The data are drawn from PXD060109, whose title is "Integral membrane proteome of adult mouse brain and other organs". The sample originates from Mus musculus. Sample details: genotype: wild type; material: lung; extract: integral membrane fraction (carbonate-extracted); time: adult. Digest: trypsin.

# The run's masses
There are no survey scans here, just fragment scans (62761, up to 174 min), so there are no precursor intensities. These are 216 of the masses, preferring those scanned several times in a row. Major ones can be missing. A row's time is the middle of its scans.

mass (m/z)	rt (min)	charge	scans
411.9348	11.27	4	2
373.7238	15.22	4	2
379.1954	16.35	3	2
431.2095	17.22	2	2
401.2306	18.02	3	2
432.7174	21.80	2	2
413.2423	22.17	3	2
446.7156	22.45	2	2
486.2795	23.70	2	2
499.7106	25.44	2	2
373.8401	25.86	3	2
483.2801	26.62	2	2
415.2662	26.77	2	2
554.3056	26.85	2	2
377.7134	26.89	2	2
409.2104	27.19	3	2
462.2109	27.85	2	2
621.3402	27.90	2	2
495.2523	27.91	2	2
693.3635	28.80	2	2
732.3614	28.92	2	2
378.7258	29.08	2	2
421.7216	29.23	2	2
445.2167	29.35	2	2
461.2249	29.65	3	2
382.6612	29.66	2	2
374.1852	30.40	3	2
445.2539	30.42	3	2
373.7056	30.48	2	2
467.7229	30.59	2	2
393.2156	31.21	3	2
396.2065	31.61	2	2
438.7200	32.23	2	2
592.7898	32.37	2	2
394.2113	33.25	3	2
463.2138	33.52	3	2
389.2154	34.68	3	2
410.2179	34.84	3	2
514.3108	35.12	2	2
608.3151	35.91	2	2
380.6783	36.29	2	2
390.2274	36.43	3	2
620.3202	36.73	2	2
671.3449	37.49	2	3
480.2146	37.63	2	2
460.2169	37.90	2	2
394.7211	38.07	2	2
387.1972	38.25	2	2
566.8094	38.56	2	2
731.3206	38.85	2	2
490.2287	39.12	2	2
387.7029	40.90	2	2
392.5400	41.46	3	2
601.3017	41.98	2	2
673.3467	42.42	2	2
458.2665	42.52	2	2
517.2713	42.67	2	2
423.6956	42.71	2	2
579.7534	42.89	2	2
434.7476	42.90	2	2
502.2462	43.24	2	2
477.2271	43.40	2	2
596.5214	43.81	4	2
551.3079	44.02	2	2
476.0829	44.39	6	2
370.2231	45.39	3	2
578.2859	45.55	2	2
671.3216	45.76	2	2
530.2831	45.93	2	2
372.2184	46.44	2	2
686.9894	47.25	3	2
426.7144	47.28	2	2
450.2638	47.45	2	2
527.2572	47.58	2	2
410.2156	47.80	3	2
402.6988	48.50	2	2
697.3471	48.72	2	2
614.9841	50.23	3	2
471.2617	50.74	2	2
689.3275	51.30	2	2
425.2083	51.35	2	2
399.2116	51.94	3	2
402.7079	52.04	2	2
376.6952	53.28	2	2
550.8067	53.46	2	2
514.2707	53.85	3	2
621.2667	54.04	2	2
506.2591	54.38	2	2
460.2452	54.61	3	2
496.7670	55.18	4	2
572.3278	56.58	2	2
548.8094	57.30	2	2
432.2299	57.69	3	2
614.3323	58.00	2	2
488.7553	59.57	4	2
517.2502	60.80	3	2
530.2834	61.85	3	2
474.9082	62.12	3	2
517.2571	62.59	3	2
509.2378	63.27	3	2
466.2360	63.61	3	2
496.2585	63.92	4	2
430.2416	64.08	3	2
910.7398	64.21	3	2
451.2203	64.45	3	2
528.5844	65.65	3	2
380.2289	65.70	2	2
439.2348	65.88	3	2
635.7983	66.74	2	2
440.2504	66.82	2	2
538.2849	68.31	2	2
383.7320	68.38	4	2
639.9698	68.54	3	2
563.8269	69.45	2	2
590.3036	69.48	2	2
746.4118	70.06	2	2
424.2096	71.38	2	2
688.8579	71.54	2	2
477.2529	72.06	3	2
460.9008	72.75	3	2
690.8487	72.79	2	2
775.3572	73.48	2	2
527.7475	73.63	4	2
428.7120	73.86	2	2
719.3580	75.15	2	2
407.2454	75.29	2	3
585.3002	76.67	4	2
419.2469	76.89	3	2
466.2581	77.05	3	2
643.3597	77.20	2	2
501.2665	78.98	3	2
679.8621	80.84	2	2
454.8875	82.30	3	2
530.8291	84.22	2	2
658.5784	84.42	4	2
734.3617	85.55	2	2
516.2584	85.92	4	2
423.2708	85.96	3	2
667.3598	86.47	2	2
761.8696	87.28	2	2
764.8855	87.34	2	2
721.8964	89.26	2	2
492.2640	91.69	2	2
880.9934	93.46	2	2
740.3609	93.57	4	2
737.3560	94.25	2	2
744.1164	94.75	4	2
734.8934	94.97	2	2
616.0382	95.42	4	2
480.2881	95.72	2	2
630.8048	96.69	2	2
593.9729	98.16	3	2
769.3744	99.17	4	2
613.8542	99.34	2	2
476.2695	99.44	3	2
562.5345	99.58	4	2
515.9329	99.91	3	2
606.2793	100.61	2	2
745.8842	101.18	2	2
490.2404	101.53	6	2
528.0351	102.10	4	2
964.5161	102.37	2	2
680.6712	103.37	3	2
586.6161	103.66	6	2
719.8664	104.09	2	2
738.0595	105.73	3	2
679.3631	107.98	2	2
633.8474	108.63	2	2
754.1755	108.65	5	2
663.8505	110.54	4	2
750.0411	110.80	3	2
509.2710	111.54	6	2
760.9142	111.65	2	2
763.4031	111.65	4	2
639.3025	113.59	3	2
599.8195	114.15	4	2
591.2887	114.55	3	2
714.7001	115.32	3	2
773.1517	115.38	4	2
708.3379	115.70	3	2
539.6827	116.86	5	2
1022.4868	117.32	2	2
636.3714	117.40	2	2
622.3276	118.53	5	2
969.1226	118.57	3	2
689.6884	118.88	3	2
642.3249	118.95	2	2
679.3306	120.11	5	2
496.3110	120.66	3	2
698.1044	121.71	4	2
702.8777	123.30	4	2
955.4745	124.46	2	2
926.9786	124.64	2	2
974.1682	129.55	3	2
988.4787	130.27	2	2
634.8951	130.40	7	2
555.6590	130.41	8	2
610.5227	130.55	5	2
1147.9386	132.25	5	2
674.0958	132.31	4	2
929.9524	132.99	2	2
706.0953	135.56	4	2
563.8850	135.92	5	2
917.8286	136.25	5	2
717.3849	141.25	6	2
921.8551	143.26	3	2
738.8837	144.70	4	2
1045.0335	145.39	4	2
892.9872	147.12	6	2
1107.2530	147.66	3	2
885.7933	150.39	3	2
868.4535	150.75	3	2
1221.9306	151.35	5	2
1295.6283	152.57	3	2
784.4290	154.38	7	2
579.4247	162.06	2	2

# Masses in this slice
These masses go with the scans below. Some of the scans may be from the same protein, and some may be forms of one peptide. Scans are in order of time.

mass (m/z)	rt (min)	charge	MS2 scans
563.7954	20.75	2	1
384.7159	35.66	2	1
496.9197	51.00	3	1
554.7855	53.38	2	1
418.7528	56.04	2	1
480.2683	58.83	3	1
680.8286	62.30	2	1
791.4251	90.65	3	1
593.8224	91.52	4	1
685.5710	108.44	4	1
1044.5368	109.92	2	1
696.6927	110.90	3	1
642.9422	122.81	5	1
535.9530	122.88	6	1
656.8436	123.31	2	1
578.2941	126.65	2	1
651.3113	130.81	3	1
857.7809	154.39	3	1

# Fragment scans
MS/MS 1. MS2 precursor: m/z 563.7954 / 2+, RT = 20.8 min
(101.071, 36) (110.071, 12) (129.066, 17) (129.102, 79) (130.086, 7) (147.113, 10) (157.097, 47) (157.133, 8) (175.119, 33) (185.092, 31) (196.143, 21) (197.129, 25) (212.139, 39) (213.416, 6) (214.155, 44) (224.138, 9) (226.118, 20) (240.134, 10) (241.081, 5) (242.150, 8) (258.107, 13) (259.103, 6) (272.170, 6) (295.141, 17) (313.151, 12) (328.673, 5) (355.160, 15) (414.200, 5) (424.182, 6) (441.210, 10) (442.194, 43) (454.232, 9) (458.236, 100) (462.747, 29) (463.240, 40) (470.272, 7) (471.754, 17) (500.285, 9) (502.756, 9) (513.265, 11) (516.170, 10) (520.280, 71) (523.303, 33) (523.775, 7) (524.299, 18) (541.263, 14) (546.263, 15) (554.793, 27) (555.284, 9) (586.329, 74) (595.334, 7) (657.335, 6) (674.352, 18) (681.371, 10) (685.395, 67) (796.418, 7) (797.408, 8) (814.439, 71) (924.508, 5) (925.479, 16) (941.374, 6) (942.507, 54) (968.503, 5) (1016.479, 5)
Labelled peaks: y1 (175.119) | y4 (458.236) | y5 (586.329) | y6 (685.395) | y7 (814.439) | y8 (942.507) | y8++ (471.754) | y9++ (520.280) | b2 (185.092) | b3 (313.151) | b4 (442.194) | b5 (541.263) | y4-NH3 (441.210) | y7-NH3 (797.408) | y8-NH3 (925.479) | y8-H2O++ (462.747) | y8-NH3++ (463.240) | b3-H2O (295.141) | b4-H2O (424.182) | a2 (157.097) | a4 (414.200) | a5 (513.265) | precursor-H2O++ (554.793) | precursor-NH3++ (555.284) | internal PQ (226.118) | internal QE (258.107) | internal PQE (355.160) | internal PQEV (454.232) | immonium Q (101.071)
Sequence: SPQEVKPGER
Certainty: 99%
Runners-up: none
Protein: Disintegrin and metalloproteinase domain-containing protein 17 (Adam17, Q9Z0F8)

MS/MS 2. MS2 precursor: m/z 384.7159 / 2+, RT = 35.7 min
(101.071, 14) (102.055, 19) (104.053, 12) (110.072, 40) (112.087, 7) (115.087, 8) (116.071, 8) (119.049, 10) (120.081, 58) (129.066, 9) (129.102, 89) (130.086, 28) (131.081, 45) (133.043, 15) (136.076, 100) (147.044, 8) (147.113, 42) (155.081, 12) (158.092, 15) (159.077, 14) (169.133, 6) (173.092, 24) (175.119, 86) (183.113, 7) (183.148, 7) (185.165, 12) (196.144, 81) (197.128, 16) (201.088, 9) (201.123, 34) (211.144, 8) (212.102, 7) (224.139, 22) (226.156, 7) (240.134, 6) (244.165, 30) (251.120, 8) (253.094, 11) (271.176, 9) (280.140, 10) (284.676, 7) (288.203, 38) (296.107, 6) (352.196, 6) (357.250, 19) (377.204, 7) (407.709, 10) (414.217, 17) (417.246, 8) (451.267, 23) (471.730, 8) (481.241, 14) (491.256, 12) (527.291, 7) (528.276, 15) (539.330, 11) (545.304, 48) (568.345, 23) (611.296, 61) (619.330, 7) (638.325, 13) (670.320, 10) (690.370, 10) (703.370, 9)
Labelled peaks: y1 (147.113) | y3 (357.250) | y5 (568.345) | y5++ (284.676) | b2 (201.088) | y1-H2O (129.102) | y1-NH3 (130.086) | a2 (173.092) | immonium E (102.055)
Sequence: AEPNPLK
Certainty: 65%
Runners-up: none
Protein: Disintegrin and metalloproteinase domain-containing protein 17 (Adam17, Q9Z0F8), if the peptide is right

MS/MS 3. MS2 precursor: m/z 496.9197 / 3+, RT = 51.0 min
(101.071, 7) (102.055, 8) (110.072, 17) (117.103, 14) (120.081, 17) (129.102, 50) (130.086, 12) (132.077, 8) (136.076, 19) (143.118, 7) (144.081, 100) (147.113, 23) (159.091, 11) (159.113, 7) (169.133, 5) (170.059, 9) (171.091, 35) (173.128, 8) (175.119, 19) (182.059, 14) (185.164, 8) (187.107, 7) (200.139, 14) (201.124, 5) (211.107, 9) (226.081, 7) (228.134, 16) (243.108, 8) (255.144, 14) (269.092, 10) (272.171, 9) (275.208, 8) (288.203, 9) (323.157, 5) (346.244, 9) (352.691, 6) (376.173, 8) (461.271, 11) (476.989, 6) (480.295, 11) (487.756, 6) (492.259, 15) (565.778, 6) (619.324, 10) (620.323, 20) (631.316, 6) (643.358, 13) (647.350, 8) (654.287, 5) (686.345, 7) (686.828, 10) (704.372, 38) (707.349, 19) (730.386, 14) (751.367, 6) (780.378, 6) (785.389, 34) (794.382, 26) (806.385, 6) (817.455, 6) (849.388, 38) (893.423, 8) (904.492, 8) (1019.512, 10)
Labelled peaks: y1 (147.113) | y2 (275.208) | y3 (346.244) | y4 (461.271) | y5 (647.350) | y6 (704.372) | y6++ (352.691) | y7 (817.455) | y8 (904.492) | y9 (1019.512) | y11++ (631.316) | b2 (228.134) | y1-H2O (129.102) | y1-NH3 (130.086) | y10-NH3++ (565.778) | y12-NH3++ (686.828) | b2-NH3 (211.107) | b6-H2O (654.287) | a2 (200.139) | immonium Q (101.071) | immonium W (159.091)
Sequence: VQNQDSLGWDAKK
Certainty: 99%
Runners-up: none
Protein: Iron-sulfur clusters transporter ABCB7, mitochondrial (Abcb7, Q61102)

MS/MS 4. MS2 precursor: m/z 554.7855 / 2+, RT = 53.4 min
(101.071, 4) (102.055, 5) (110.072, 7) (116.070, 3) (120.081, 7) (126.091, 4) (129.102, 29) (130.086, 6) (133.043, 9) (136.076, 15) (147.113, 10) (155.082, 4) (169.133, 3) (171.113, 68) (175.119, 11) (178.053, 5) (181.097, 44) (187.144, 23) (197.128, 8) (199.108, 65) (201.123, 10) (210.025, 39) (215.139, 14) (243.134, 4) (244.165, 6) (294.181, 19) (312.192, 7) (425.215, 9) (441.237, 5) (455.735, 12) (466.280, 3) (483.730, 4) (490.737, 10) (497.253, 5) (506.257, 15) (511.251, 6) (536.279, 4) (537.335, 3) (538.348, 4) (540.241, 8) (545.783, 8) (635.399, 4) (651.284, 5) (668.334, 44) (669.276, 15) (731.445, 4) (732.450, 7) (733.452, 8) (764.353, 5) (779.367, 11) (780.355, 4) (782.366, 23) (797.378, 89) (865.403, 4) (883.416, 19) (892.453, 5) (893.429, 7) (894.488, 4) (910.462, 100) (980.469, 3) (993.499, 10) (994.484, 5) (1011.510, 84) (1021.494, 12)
Labelled peaks: none made
Sequence: unassigned

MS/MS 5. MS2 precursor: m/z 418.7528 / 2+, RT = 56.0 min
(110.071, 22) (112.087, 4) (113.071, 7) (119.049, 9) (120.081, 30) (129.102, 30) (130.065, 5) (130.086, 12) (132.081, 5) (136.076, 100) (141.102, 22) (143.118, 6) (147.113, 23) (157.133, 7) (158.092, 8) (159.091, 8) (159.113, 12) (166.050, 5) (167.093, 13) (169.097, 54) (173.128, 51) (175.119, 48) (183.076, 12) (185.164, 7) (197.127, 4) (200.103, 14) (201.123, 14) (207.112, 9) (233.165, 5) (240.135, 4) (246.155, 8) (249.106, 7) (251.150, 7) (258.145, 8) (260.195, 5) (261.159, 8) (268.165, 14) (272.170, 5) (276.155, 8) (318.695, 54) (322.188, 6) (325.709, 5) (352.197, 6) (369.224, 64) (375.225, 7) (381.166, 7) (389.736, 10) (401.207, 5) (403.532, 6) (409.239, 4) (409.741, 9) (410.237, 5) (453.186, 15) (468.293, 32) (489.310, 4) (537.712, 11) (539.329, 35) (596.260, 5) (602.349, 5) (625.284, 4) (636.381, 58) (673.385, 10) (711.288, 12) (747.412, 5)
Labelled peaks: y1 (175.119) | y2 (272.170) | y3 (369.224) | y4 (468.293) | y5 (539.329) | y6 (636.381) | y6++ (318.695) | b2 (201.123) | y1-NH3 (158.092) | y3-NH3 (352.197) | a2 (173.128) | precursor-NH3++ (410.237) | internal PAV (268.165) | immonium R-NH3 (112.087)
Sequence: SLPAVPPR
Certainty: 99%
Runners-up: none
Protein: Plasmalemma vesicle-associated protein (Plvap, Q91VC4)

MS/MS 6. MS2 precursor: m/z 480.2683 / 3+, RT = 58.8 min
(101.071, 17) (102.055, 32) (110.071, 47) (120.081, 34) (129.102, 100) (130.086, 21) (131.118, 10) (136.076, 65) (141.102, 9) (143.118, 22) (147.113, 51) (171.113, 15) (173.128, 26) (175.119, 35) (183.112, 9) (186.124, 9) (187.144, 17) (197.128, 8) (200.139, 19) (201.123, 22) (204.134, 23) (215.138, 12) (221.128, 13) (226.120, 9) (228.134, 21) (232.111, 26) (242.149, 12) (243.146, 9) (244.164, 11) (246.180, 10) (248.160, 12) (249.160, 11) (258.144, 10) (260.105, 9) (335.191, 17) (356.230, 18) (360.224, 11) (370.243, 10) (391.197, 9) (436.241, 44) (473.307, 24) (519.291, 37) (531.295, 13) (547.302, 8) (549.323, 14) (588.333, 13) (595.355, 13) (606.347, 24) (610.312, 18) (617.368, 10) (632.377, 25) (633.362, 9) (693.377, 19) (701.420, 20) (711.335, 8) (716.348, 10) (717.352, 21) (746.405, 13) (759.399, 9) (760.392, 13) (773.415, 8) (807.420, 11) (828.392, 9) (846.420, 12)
Labelled peaks: y1 (147.113) | y2 (248.160) | y3 (335.191) | y4 (436.241) | y5 (549.323) | y6 (606.347) | y7 (693.377) | y8 (807.420) | b2 (243.146) | b3 (356.230) | b4 (519.291) | b5 (632.377) | y1-H2O (129.102) | y1-NH3 (130.086) | y6-H2O (588.333) | b2-NH3 (226.120) | internal SGL (258.144) | internal NIY (391.197) | immonium Y (136.076)
Sequence: KNIYLNSGLTSTK
Certainty: 99%
Runners-up: none
Protein: Disintegrin and metalloproteinase domain-containing protein 17 (Adam17, Q9Z0F8)

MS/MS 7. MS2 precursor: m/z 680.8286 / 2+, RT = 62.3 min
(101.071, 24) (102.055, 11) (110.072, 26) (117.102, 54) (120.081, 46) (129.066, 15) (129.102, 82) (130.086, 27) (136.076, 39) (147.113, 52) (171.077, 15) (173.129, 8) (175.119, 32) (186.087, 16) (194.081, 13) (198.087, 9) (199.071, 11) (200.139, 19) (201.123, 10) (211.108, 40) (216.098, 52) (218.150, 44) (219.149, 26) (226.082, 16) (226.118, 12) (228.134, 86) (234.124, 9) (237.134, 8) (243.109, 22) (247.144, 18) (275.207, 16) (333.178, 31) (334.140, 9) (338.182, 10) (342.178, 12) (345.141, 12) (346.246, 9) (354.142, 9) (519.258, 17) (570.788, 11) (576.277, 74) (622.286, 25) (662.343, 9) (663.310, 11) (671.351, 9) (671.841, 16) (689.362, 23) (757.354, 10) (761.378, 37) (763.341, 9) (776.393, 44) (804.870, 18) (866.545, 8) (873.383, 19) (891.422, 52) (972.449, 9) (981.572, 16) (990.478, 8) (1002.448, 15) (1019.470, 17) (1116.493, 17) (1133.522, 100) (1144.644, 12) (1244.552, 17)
Relative to scan 3, the neutral mass is about 128.09 Da lighter. Recurring here: scan 3's b2 and y1. Moved by the same mass: that scan's y3 to 218.150 (y2 here), y4 to 333.178 (y3 here), y5 to 519.258 (y4 here), y6 to 576.277 (y5 here), y7 to 689.362 (y6 here).
Labelled peaks: y1 (147.113) | y2 (218.150) | y3 (333.178) | y4 (519.258) | y5 (576.277) | y6 (689.362) | y7 (776.393) | y8 (891.422) | y9 (1019.470) | y10 (1133.522) | b2 (228.134) | b3 (342.178) | y1-H2O (129.102) | y1-NH3 (130.086) | y2-NH3 (201.123) | y6-H2O (671.351) | y9-NH3 (1002.448) | y10-NH3 (1116.493) | y11-NH3 (1244.552) | y11-H2O++ (622.286) | b2-NH3 (211.108) | a2 (200.139) | internal QN (243.109) | immonium Q (101.071)
Sequence: VQNQDSLGWDAK
Certainty: 99%
Runners-up: none
Protein: Iron-sulfur clusters transporter ABCB7, mitochondrial (Abcb7, Q61102)

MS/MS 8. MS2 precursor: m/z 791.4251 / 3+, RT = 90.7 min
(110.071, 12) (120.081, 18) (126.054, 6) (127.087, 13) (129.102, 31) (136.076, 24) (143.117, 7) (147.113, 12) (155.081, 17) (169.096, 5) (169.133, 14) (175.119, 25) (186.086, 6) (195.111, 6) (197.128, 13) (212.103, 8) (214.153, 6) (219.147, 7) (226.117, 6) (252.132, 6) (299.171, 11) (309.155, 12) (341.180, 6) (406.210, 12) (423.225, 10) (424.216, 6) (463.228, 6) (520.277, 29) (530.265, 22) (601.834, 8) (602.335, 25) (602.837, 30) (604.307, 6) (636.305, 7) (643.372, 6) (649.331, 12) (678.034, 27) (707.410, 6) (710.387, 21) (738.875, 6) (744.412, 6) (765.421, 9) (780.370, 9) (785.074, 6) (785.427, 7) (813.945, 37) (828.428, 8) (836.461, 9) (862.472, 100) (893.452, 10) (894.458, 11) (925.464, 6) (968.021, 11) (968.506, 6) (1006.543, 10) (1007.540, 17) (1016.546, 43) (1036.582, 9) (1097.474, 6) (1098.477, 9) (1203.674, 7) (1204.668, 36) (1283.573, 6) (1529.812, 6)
Labelled peaks: y1 (175.119) | y6 (836.461) | y8 (1036.582) | y10 (1204.668) | y10++ (602.837) | y13++ (765.421) | y14++ (813.945) | y15++ (862.472) | y17++ (968.021) | y18++ (1016.546) | y19+++ (710.387) | b4 (341.180) | b7 (649.331) | y18-H2O++ (1007.540) | b2-H2O (169.096) | b3-H2O (226.117) | precursor-H2O+++ (785.427) | internal GP-CO (127.087) | internal GP (155.081) | internal PP (195.111) | internal PN (212.103) | internal GPP (252.132) | internal PPN (309.155) | internal PPPN (406.210) | internal PPID (423.225) | internal PPPID (520.277) | immonium F (120.081)
Sequence: VSGPPPNPPPIDPASLEEFKKR
Certainty: 90%
Runners-up: none
Protein: Plasmalemma vesicle-associated protein (Plvap, Q91VC4)

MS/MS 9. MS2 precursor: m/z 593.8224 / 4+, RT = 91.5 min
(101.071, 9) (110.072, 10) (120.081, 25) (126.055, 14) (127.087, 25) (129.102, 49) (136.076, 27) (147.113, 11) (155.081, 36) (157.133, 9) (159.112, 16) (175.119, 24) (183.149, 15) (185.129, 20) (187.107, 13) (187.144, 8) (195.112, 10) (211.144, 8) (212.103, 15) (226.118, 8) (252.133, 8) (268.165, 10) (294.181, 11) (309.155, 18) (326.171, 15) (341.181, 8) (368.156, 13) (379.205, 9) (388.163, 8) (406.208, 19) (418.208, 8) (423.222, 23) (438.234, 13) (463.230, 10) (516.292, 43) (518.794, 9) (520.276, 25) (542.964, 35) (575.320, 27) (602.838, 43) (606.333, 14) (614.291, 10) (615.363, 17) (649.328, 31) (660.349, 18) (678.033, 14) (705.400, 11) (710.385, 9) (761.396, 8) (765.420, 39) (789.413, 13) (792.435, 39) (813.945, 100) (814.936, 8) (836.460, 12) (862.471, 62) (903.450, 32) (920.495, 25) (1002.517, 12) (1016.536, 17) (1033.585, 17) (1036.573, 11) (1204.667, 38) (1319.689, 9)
The same neutral mass as scan 8, at another charge. Shared peaks include that scan's y8, y10, y10++, y13++, y14++, y15++, y18++ and y19+++.
Labelled peaks: y1 (175.119) | y6 (836.460) | y8 (1036.573) | y8++ (518.794) | y10 (1204.667) | y10++ (602.838) | y11 (1319.689) | y11++ (660.349) | y13++ (765.420) | y14++ (813.945) | y14+++ (542.964) | y15++ (862.471) | y15+++ (575.320) | y18++ (1016.536) | y18+++ (678.033) | y19+++ (710.385) | b2 (187.107) | b4 (341.181) | b5 (438.234) | b7 (649.328) | b3-H2O (226.118) | a2 (159.112) | internal PI-CO (183.149) | internal PP (195.112) | internal PI (211.144) | internal PN (212.103) | internal GPP (252.133) | internal PPN (309.155) | internal PID (326.171) | internal PPPN (406.208) | internal PPID (423.222) | internal PPPID (520.276) | immonium F (120.081)
Sequence: VSGPPPNPPPIDPASLEEFKKR
Certainty: 99%
Runners-up: none
Protein: Plasmalemma vesicle-associated protein (Plvap, Q91VC4)
Further peaks fit a co-eluting peptide: GPLQSVQVFGR (2+), giving b2 (155.081) | b3 (268.165) | y3 (379.205) | y5 (606.333) | y6 (705.400) | y7 (792.435) | y8 (920.495)

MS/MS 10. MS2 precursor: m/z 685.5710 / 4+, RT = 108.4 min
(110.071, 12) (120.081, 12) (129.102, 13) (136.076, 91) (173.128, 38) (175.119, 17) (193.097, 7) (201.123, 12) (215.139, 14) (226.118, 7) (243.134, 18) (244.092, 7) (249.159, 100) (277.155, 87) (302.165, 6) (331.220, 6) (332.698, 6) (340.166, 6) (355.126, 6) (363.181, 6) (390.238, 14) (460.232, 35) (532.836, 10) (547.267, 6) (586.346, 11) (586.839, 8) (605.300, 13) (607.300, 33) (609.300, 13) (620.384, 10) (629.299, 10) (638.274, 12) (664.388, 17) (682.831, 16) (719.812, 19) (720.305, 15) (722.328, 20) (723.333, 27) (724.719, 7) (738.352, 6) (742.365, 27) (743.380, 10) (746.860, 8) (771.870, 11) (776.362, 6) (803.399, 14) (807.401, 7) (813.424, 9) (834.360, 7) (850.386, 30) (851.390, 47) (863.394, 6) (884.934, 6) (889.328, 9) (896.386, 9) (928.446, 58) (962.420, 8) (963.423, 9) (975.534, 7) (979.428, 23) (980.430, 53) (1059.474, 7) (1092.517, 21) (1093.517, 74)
Labelled peaks: y1 (175.119) | y5 (605.300) | y6 (742.365) | y7 (928.446) | y8 (1059.474) | y10++ (638.274) | y11++ (719.812) | y14++ (863.394) | b6 (629.299) | b8 (813.424) | b15++ (776.362) | immonium H (110.071) | immonium Y (136.076)
Sequence: GTHYGLLANSSSIYSEMWHTQSNR
Certainty: 90%
Runners-up: none
Protein: Iron-sulfur clusters transporter ABCB7, mitochondrial (Abcb7, Q61102)
Further peaks fit a co-eluting peptide: YLLEQDFPGMR (2+), giving b2 (277.155) | y3 (363.181) | b3 (390.238) | y4 (460.232) | y5 (607.300) | y6 (722.328) | y7 (850.386) | y8 (979.428) | y9 (1092.517)

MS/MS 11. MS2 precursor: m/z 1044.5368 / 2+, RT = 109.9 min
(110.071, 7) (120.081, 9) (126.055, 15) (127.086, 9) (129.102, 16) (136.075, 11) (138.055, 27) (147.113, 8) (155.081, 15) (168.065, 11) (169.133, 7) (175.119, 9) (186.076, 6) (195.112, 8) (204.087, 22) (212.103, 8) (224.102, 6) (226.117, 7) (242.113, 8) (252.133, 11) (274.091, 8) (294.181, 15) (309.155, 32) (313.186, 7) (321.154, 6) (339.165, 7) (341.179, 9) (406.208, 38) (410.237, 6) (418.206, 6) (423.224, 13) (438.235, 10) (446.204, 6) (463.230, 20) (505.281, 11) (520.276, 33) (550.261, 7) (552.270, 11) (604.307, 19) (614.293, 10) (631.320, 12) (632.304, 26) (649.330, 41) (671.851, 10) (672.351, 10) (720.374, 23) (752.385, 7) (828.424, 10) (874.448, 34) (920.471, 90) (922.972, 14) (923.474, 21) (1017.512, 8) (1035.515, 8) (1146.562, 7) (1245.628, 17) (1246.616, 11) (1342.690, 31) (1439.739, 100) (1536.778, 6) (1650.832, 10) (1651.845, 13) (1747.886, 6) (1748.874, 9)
Relative to scan 8, this peptide measures about 284.19 Da lighter. Shared peaks include scan 8's b4 and b7. Moved by the same mass, divided by the ion's charge: scan 8's y6 to 552.270 (y4 here), y8 to 752.385 (y6 here), y10 to 920.471 (y8 here), y14++ to 671.851 (y12++ here), y15++ to 720.374 (y13++ here).
Labelled peaks: y1 (147.113) | y2 (294.181) | y3 (423.224) | y4 (552.270) | y6 (752.385) | y8 (920.471) | y11 (1245.628) | y12 (1342.690) | y12++ (671.851) | y13 (1439.739) | y13++ (720.374) | y15 (1650.832) | y16 (1747.886) | y16++ (874.448) | y17++ (922.972) | b4 (341.179) | b5 (438.235) | b7 (649.330) | y1-H2O (129.102) | b3-H2O (226.117) | b7-H2O (631.320) | b7-NH3 (632.304) | b10-NH3 (923.474) | a4 (313.186) | a5 (410.237) | internal GP-CO (127.086) | internal GP (155.081) | internal PP (195.112) | internal PN (212.103) | internal SGP-H2O (224.102) | internal SGP (242.113) | internal GPP (252.133) | internal PPN (309.155) | internal SGPP (339.165) | internal PPPN (406.208) | internal PPPID (520.276) | immonium F (120.081) | y12++ iso1 (672.351) | y15 iso1 (1651.845)
Sequence: VSGPPPNPPPIDPASLEEFK
Certainty: 99%
Runners-up: none
Protein: Plasmalemma vesicle-associated protein (Plvap, Q91VC4)

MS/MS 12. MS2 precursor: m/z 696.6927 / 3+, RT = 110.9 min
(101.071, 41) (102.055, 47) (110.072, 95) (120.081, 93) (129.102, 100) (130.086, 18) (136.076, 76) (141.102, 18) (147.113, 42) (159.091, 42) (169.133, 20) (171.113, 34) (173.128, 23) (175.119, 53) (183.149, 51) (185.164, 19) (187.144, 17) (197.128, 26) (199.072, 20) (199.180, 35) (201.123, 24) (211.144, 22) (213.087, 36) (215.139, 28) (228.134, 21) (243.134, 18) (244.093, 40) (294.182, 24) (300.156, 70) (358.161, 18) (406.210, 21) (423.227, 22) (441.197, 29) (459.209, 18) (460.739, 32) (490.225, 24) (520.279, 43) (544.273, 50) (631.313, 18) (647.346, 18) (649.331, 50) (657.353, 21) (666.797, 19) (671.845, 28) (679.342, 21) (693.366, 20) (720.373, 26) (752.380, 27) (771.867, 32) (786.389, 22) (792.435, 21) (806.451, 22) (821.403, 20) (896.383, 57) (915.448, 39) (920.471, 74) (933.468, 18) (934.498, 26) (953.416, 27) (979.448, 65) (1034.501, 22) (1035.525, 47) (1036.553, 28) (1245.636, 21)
The same neutral mass as scan 11, in a different charge state. Shared peaks include scan 11's y1, y2, y3, y6, y8, y11, y12++ and y13++.
Labelled peaks: y1 (147.113) | y2 (294.182) | y3 (423.227) | y6 (752.380) | y8 (920.471) | y8++ (460.739) | y11 (1245.636) | y12++ (671.845) | y13++ (720.373) | b7 (649.331) | y1-H2O (129.102) | y1-NH3 (130.086) | y5-H2O (647.346) | b7-H2O (631.313) | b11-NH3 (1036.553) | internal PPPN (406.210) | internal SLEE (459.209) | internal PPPID (520.279) | immonium E (102.055) | immonium F (120.081)
Sequence: VSGPPPNPPPIDPASLEEFK
Certainty: 90%
Runners-up: none
Protein: Plasmalemma vesicle-associated protein (Plvap, Q91VC4)

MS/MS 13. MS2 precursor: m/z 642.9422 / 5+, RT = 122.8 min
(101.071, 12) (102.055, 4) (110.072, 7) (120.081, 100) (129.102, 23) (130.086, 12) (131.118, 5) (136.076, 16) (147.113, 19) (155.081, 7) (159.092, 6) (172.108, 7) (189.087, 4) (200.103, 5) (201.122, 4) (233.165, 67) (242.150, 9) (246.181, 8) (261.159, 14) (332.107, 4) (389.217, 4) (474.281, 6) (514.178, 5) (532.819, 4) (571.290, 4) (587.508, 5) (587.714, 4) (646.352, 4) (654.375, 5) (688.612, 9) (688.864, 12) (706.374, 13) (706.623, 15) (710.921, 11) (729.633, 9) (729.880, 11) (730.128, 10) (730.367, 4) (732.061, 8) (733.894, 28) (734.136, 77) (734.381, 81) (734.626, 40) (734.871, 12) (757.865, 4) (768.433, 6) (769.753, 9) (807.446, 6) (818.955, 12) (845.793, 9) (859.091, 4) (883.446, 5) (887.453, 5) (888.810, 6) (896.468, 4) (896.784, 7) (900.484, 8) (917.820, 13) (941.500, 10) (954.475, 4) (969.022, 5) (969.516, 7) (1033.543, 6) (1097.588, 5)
Labelled peaks: y1 (147.113) | y2 (246.181) | y9++ (532.819) | y11++ (654.375) | y12++ (710.921) | y12+++ (474.281) | y13++ (768.433) | y14++ (818.955) | y15++ (900.484) | y16++ (969.022) | y16+++ (646.352) | y17++ (1033.543) | y18++ (1097.588) | y18+++ (732.061) | y19+++ (769.753) | y20+++ (807.446) | y21+++ (845.793) | y22+++ (888.810) | y23+++ (917.820) | y24+++ (941.500) | b2 (261.159) | b3 (389.217) | b12++ (706.374) | y1-H2O (129.102) | y1-NH3 (130.086) | a2 (233.165) | internal QA-CO (172.108) | internal QA (200.103) | internal LQ (242.150) | internal SED (332.107) | immonium Q (101.071) | immonium E (102.055) | immonium H (110.072) | immonium F (120.081) | immonium Y (136.076) | y16++ iso1 (969.516)
Sequence: FLQASEDLLKEHYTDLKDRPFFTGLVK
Certainty: 99%
Runners-up: none
Protein: a variant or close relative of Nucleoside diphosphate kinase B (Nme2, Q01768)

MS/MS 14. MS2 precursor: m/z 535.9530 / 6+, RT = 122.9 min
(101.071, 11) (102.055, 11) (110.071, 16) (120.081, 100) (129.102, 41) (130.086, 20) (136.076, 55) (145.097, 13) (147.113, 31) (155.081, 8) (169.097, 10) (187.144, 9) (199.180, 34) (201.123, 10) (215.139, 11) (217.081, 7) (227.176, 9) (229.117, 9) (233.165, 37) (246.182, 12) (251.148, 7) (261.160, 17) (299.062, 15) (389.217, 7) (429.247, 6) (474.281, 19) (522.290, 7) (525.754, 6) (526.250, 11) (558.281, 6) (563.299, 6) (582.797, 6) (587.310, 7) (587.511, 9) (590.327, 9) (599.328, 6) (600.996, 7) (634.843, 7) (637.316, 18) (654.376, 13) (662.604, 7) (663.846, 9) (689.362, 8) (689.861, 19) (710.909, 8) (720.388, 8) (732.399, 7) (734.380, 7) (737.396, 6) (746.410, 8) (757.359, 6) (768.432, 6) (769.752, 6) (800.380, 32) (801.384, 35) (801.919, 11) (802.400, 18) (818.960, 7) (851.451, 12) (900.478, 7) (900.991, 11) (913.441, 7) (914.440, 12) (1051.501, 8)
Same neutral mass as scan 13, in a different charge state and at about the same time. The peaks in common include scan 13's y1, y2, y11++, y12+++, y13++, y14++, y15++ and y19+++.
Labelled peaks: y1 (147.113) | y2 (246.182) | y10++ (590.327) | y11++ (654.376) | y12+++ (474.281) | y13++ (768.432) | y14++ (818.960) | y15++ (900.478) | y17+++ (689.362) | y19+++ (769.752) | b2 (261.160) | b3 (389.217) | y1-H2O (129.102) | y1-NH3 (130.086) | a2 (233.165) | internal LL-CO (199.180) | internal DL-CO (201.123) | internal SE (217.081) | internal LL (227.176) | internal DL (229.117) | immonium Q (101.071) | immonium E (102.055) | immonium H (110.071) | immonium F (120.081) | immonium Y (136.076)
Sequence: FLQASEDLLKEHYTDLKDRPFFTGLVK
Certainty: 90%
Runners-up: none
Protein: a variant or close relative of Nucleoside diphosphate kinase B (Nme2, Q01768)

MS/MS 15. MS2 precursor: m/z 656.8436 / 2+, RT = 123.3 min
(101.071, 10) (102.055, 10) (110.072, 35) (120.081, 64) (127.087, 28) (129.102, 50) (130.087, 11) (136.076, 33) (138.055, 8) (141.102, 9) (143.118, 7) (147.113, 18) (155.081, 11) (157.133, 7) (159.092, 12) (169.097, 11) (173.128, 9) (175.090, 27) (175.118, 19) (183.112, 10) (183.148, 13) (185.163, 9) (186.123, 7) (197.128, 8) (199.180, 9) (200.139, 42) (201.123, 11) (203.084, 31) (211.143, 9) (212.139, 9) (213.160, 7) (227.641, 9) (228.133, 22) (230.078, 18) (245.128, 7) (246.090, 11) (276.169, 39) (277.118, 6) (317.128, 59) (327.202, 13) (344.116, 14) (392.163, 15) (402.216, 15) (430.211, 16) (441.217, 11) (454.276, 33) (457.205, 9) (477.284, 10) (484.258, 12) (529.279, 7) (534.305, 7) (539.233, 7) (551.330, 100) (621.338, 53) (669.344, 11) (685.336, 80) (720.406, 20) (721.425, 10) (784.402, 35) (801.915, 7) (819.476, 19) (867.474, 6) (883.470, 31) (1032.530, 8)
Labelled peaks: y1 (147.113) | y3 (441.217) | y5 (685.336) | y6 (784.402) | y7 (883.470) | b2 (203.084) | b3 (317.128) | b4 (430.211) | b5 (529.279) | y1-H2O (129.102) | y1-NH3 (130.087) | y2-H2O (276.169) | y5-CH4SO (621.338) | y6-CH4SO (720.406) | y7-CH4SO (819.476) | a2 (175.090) | a4 (402.216) | internal NIV (327.202) | internal PFM[Oxidation] (392.163) | internal PFM[Oxidation]F (539.233) | immonium F (120.081)
Sequence: AMNIVVPFM[Oxidation]FK
Certainty: 99%
Runners-up: none
Protein: Iron-sulfur clusters transporter ABCB7, mitochondrial (Abcb7, Q61102)

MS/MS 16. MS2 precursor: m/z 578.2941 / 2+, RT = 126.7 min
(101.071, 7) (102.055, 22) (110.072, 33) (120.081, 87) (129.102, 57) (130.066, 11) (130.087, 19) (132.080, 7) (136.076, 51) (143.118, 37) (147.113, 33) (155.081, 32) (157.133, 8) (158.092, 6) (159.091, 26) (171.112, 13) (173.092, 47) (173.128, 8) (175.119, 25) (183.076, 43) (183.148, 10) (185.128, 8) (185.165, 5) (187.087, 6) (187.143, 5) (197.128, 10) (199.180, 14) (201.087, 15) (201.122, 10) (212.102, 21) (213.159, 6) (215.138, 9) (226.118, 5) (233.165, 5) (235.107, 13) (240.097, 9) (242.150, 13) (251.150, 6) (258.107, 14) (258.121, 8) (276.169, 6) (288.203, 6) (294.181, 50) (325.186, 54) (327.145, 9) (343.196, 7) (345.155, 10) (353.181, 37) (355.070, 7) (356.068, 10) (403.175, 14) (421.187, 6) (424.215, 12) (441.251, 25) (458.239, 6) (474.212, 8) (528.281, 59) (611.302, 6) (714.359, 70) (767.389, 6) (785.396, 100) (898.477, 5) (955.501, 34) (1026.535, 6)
Labelled peaks: y1 (147.113) | y2 (294.181) | y3 (441.251) | y4 (528.281) | y5 (714.359) | y6 (785.396) | y7 (898.477) | y8 (955.501) | y9 (1026.535) | b2 (201.087) | b3 (258.107) | y1-H2O (129.102) | y1-NH3 (130.087) | y2-H2O (276.169) | y6-H2O (767.389) | b2-H2O (183.076) | b3-H2O (240.097) | b4-H2O (353.181) | b5-H2O (424.215) | a1 (102.055) | a2 (173.092) | internal GL-CO (143.118) | internal LA-CO (157.133) | internal GL (171.112) | internal LA (185.128) | internal SF (235.107) | internal AGL (242.150) | internal AW (258.121) | internal AWS-H2O (327.145) | internal AWS (345.155) | internal WSF-H2O (403.175) | internal WSF (421.187) | internal LAWS (458.239) | immonium F (120.081) | immonium W (159.091)
Sequence: EAGLAWSFFK
Certainty: 99%
Runners-up: none
Protein: Man(5)GlcNAc(2)-PP-dolichol translocation protein RFT1 (Rft1, Q8C3B8)

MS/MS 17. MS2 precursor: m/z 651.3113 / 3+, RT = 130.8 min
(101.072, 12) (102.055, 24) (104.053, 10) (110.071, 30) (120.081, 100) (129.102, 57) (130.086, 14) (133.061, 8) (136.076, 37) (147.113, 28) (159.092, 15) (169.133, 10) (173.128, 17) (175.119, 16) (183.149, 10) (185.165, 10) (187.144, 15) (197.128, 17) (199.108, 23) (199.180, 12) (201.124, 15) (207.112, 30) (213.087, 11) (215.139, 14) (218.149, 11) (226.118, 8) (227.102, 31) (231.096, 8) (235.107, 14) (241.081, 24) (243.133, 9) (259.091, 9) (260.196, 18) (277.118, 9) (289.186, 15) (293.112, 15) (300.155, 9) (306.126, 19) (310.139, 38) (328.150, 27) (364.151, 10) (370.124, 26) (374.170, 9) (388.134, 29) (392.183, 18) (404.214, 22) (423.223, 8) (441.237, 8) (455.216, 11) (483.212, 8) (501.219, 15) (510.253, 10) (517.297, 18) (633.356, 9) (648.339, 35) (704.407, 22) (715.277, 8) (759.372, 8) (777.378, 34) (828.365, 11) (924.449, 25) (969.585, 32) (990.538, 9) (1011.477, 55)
Labelled peaks: y1 (147.113) | y2 (218.149) | y3 (289.186) | y4 (404.214) | y5 (517.297) | y6 (648.339) | y7 (777.378) | y8 (924.449) | y9 (1011.477) | b2 (259.091) | b3 (388.134) | b4 (501.219) | b7 (828.365) | y1-H2O (129.102) | y1-NH3 (130.086) | y2-NH3 (201.124) | y7-H2O (759.372) | b2-H2O (241.081) | b3-H2O (370.124) | b4-H2O (483.212) | a1 (102.055) | a2 (231.096) | internal TI-CO (187.144) | internal TI-H2O (197.128) | internal PE-CO (199.108) | internal SF-CO (207.112) | internal TI (215.139) | internal PE (227.102) | internal SF (235.107) | internal EI (243.133) | internal FE (277.118) | internal LDA (300.155) | internal PET-H2O (310.139) | internal PET (328.150) | internal SFE (364.151) | internal IPET (441.237) | immonium M (104.053) | immonium F (120.081)
Sequence: EEEIPETISFEMLDAAK
Certainty: 99%
Runners-up: none
Protein: Protein FAM162A (Fam162a, Q9D6U8)

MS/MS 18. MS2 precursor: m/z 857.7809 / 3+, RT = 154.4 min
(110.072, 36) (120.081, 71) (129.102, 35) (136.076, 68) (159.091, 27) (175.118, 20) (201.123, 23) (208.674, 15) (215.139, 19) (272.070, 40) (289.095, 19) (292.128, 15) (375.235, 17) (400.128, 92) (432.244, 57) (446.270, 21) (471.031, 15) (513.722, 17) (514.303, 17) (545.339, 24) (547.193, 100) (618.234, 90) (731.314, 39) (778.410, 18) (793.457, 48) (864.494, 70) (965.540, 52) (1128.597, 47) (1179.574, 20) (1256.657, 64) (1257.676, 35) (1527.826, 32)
Labelled peaks: y1 (175.118) | y3 (375.235) | y4 (446.270) | y5 (545.339) | y7 (793.457) | y8 (864.494) | y9 (965.540) | y10 (1128.597) | y12 (1256.657) | y15 (1527.826) | b3 (272.070) | b4 (400.128) | b5 (547.193) | b6 (618.234) | b7 (731.314) | internal VT (201.123) | internal TL (215.139) | internal GAY (292.128) | immonium F (120.081) | immonium Y (136.076)
Sequence: C[Pyro-carbamidomethyl]GAQFALVTLGTLGAYTAFTVAVTR
Certainty: 70%
Runners-up: none
Protein: Iron-sulfur clusters transporter ABCB7, mitochondrial (Abcb7, Q61102), if the peptide is right

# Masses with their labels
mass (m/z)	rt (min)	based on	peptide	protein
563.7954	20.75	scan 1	SPQEVKPGER	Adam17
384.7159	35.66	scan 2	AEPNPLK (uncertain)	Adam17, if the peptide is right
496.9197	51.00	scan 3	VQNQDSLGWDAKK	Abcb7
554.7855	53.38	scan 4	unassigned	-
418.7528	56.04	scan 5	SLPAVPPR	Plvap
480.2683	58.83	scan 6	KNIYLNSGLTSTK	Adam17
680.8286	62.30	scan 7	VQNQDSLGWDAK	Abcb7
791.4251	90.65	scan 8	VSGPPPNPPPIDPASLEEFKKR	Plvap
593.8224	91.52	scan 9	VSGPPPNPPPIDPASLEEFKKR	Plvap
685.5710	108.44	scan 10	GTHYGLLANSSSIYSEMWHTQSNR	Abcb7
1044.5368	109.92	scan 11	VSGPPPNPPPIDPASLEEFK	Plvap
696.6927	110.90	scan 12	VSGPPPNPPPIDPASLEEFK	Plvap
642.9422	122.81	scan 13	FLQASEDLLKEHYTDLKDRPFFTGLVK	a variant or close relative of Nme2
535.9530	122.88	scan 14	FLQASEDLLKEHYTDLKDRPFFTGLVK	a variant or close relative of Nme2
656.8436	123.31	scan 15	AMNIVVPFM[Oxidation]FK	Abcb7
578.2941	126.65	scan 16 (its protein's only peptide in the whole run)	EAGLAWSFFK	Rft1 (rests on one peptide)
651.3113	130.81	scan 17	EEEIPETISFEMLDAAK	Fam162a
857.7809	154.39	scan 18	C[Pyro-carbamidomethyl]GAQFALVTLGTLGAYTAFTVAVTR (uncertain)	Abcb7, if the peptide is right

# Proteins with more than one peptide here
- Scans 1 and 6: 2 peptides of Disintegrin and metalloproteinase domain-containing protein 17 (Adam17, Q9Z0F8). These scans cover residues 287-296 and 376-388 of its 827 residues. Scan 2 may belong here too.
- Scans 3, 7, 10 and 15: 4 peptides of Iron-sulfur clusters transporter ABCB7, mitochondrial (Abcb7, Q61102). These scans cover residues 152-162 and 688-724 of its 752 residues. Scan 18 may belong here too.
- Scans 5, 8, 9, 11 and 12: 3 peptides of Plasmalemma vesicle-associated protein (Plvap, Q91VC4). These scans cover residues 391-420 of its 438 residues.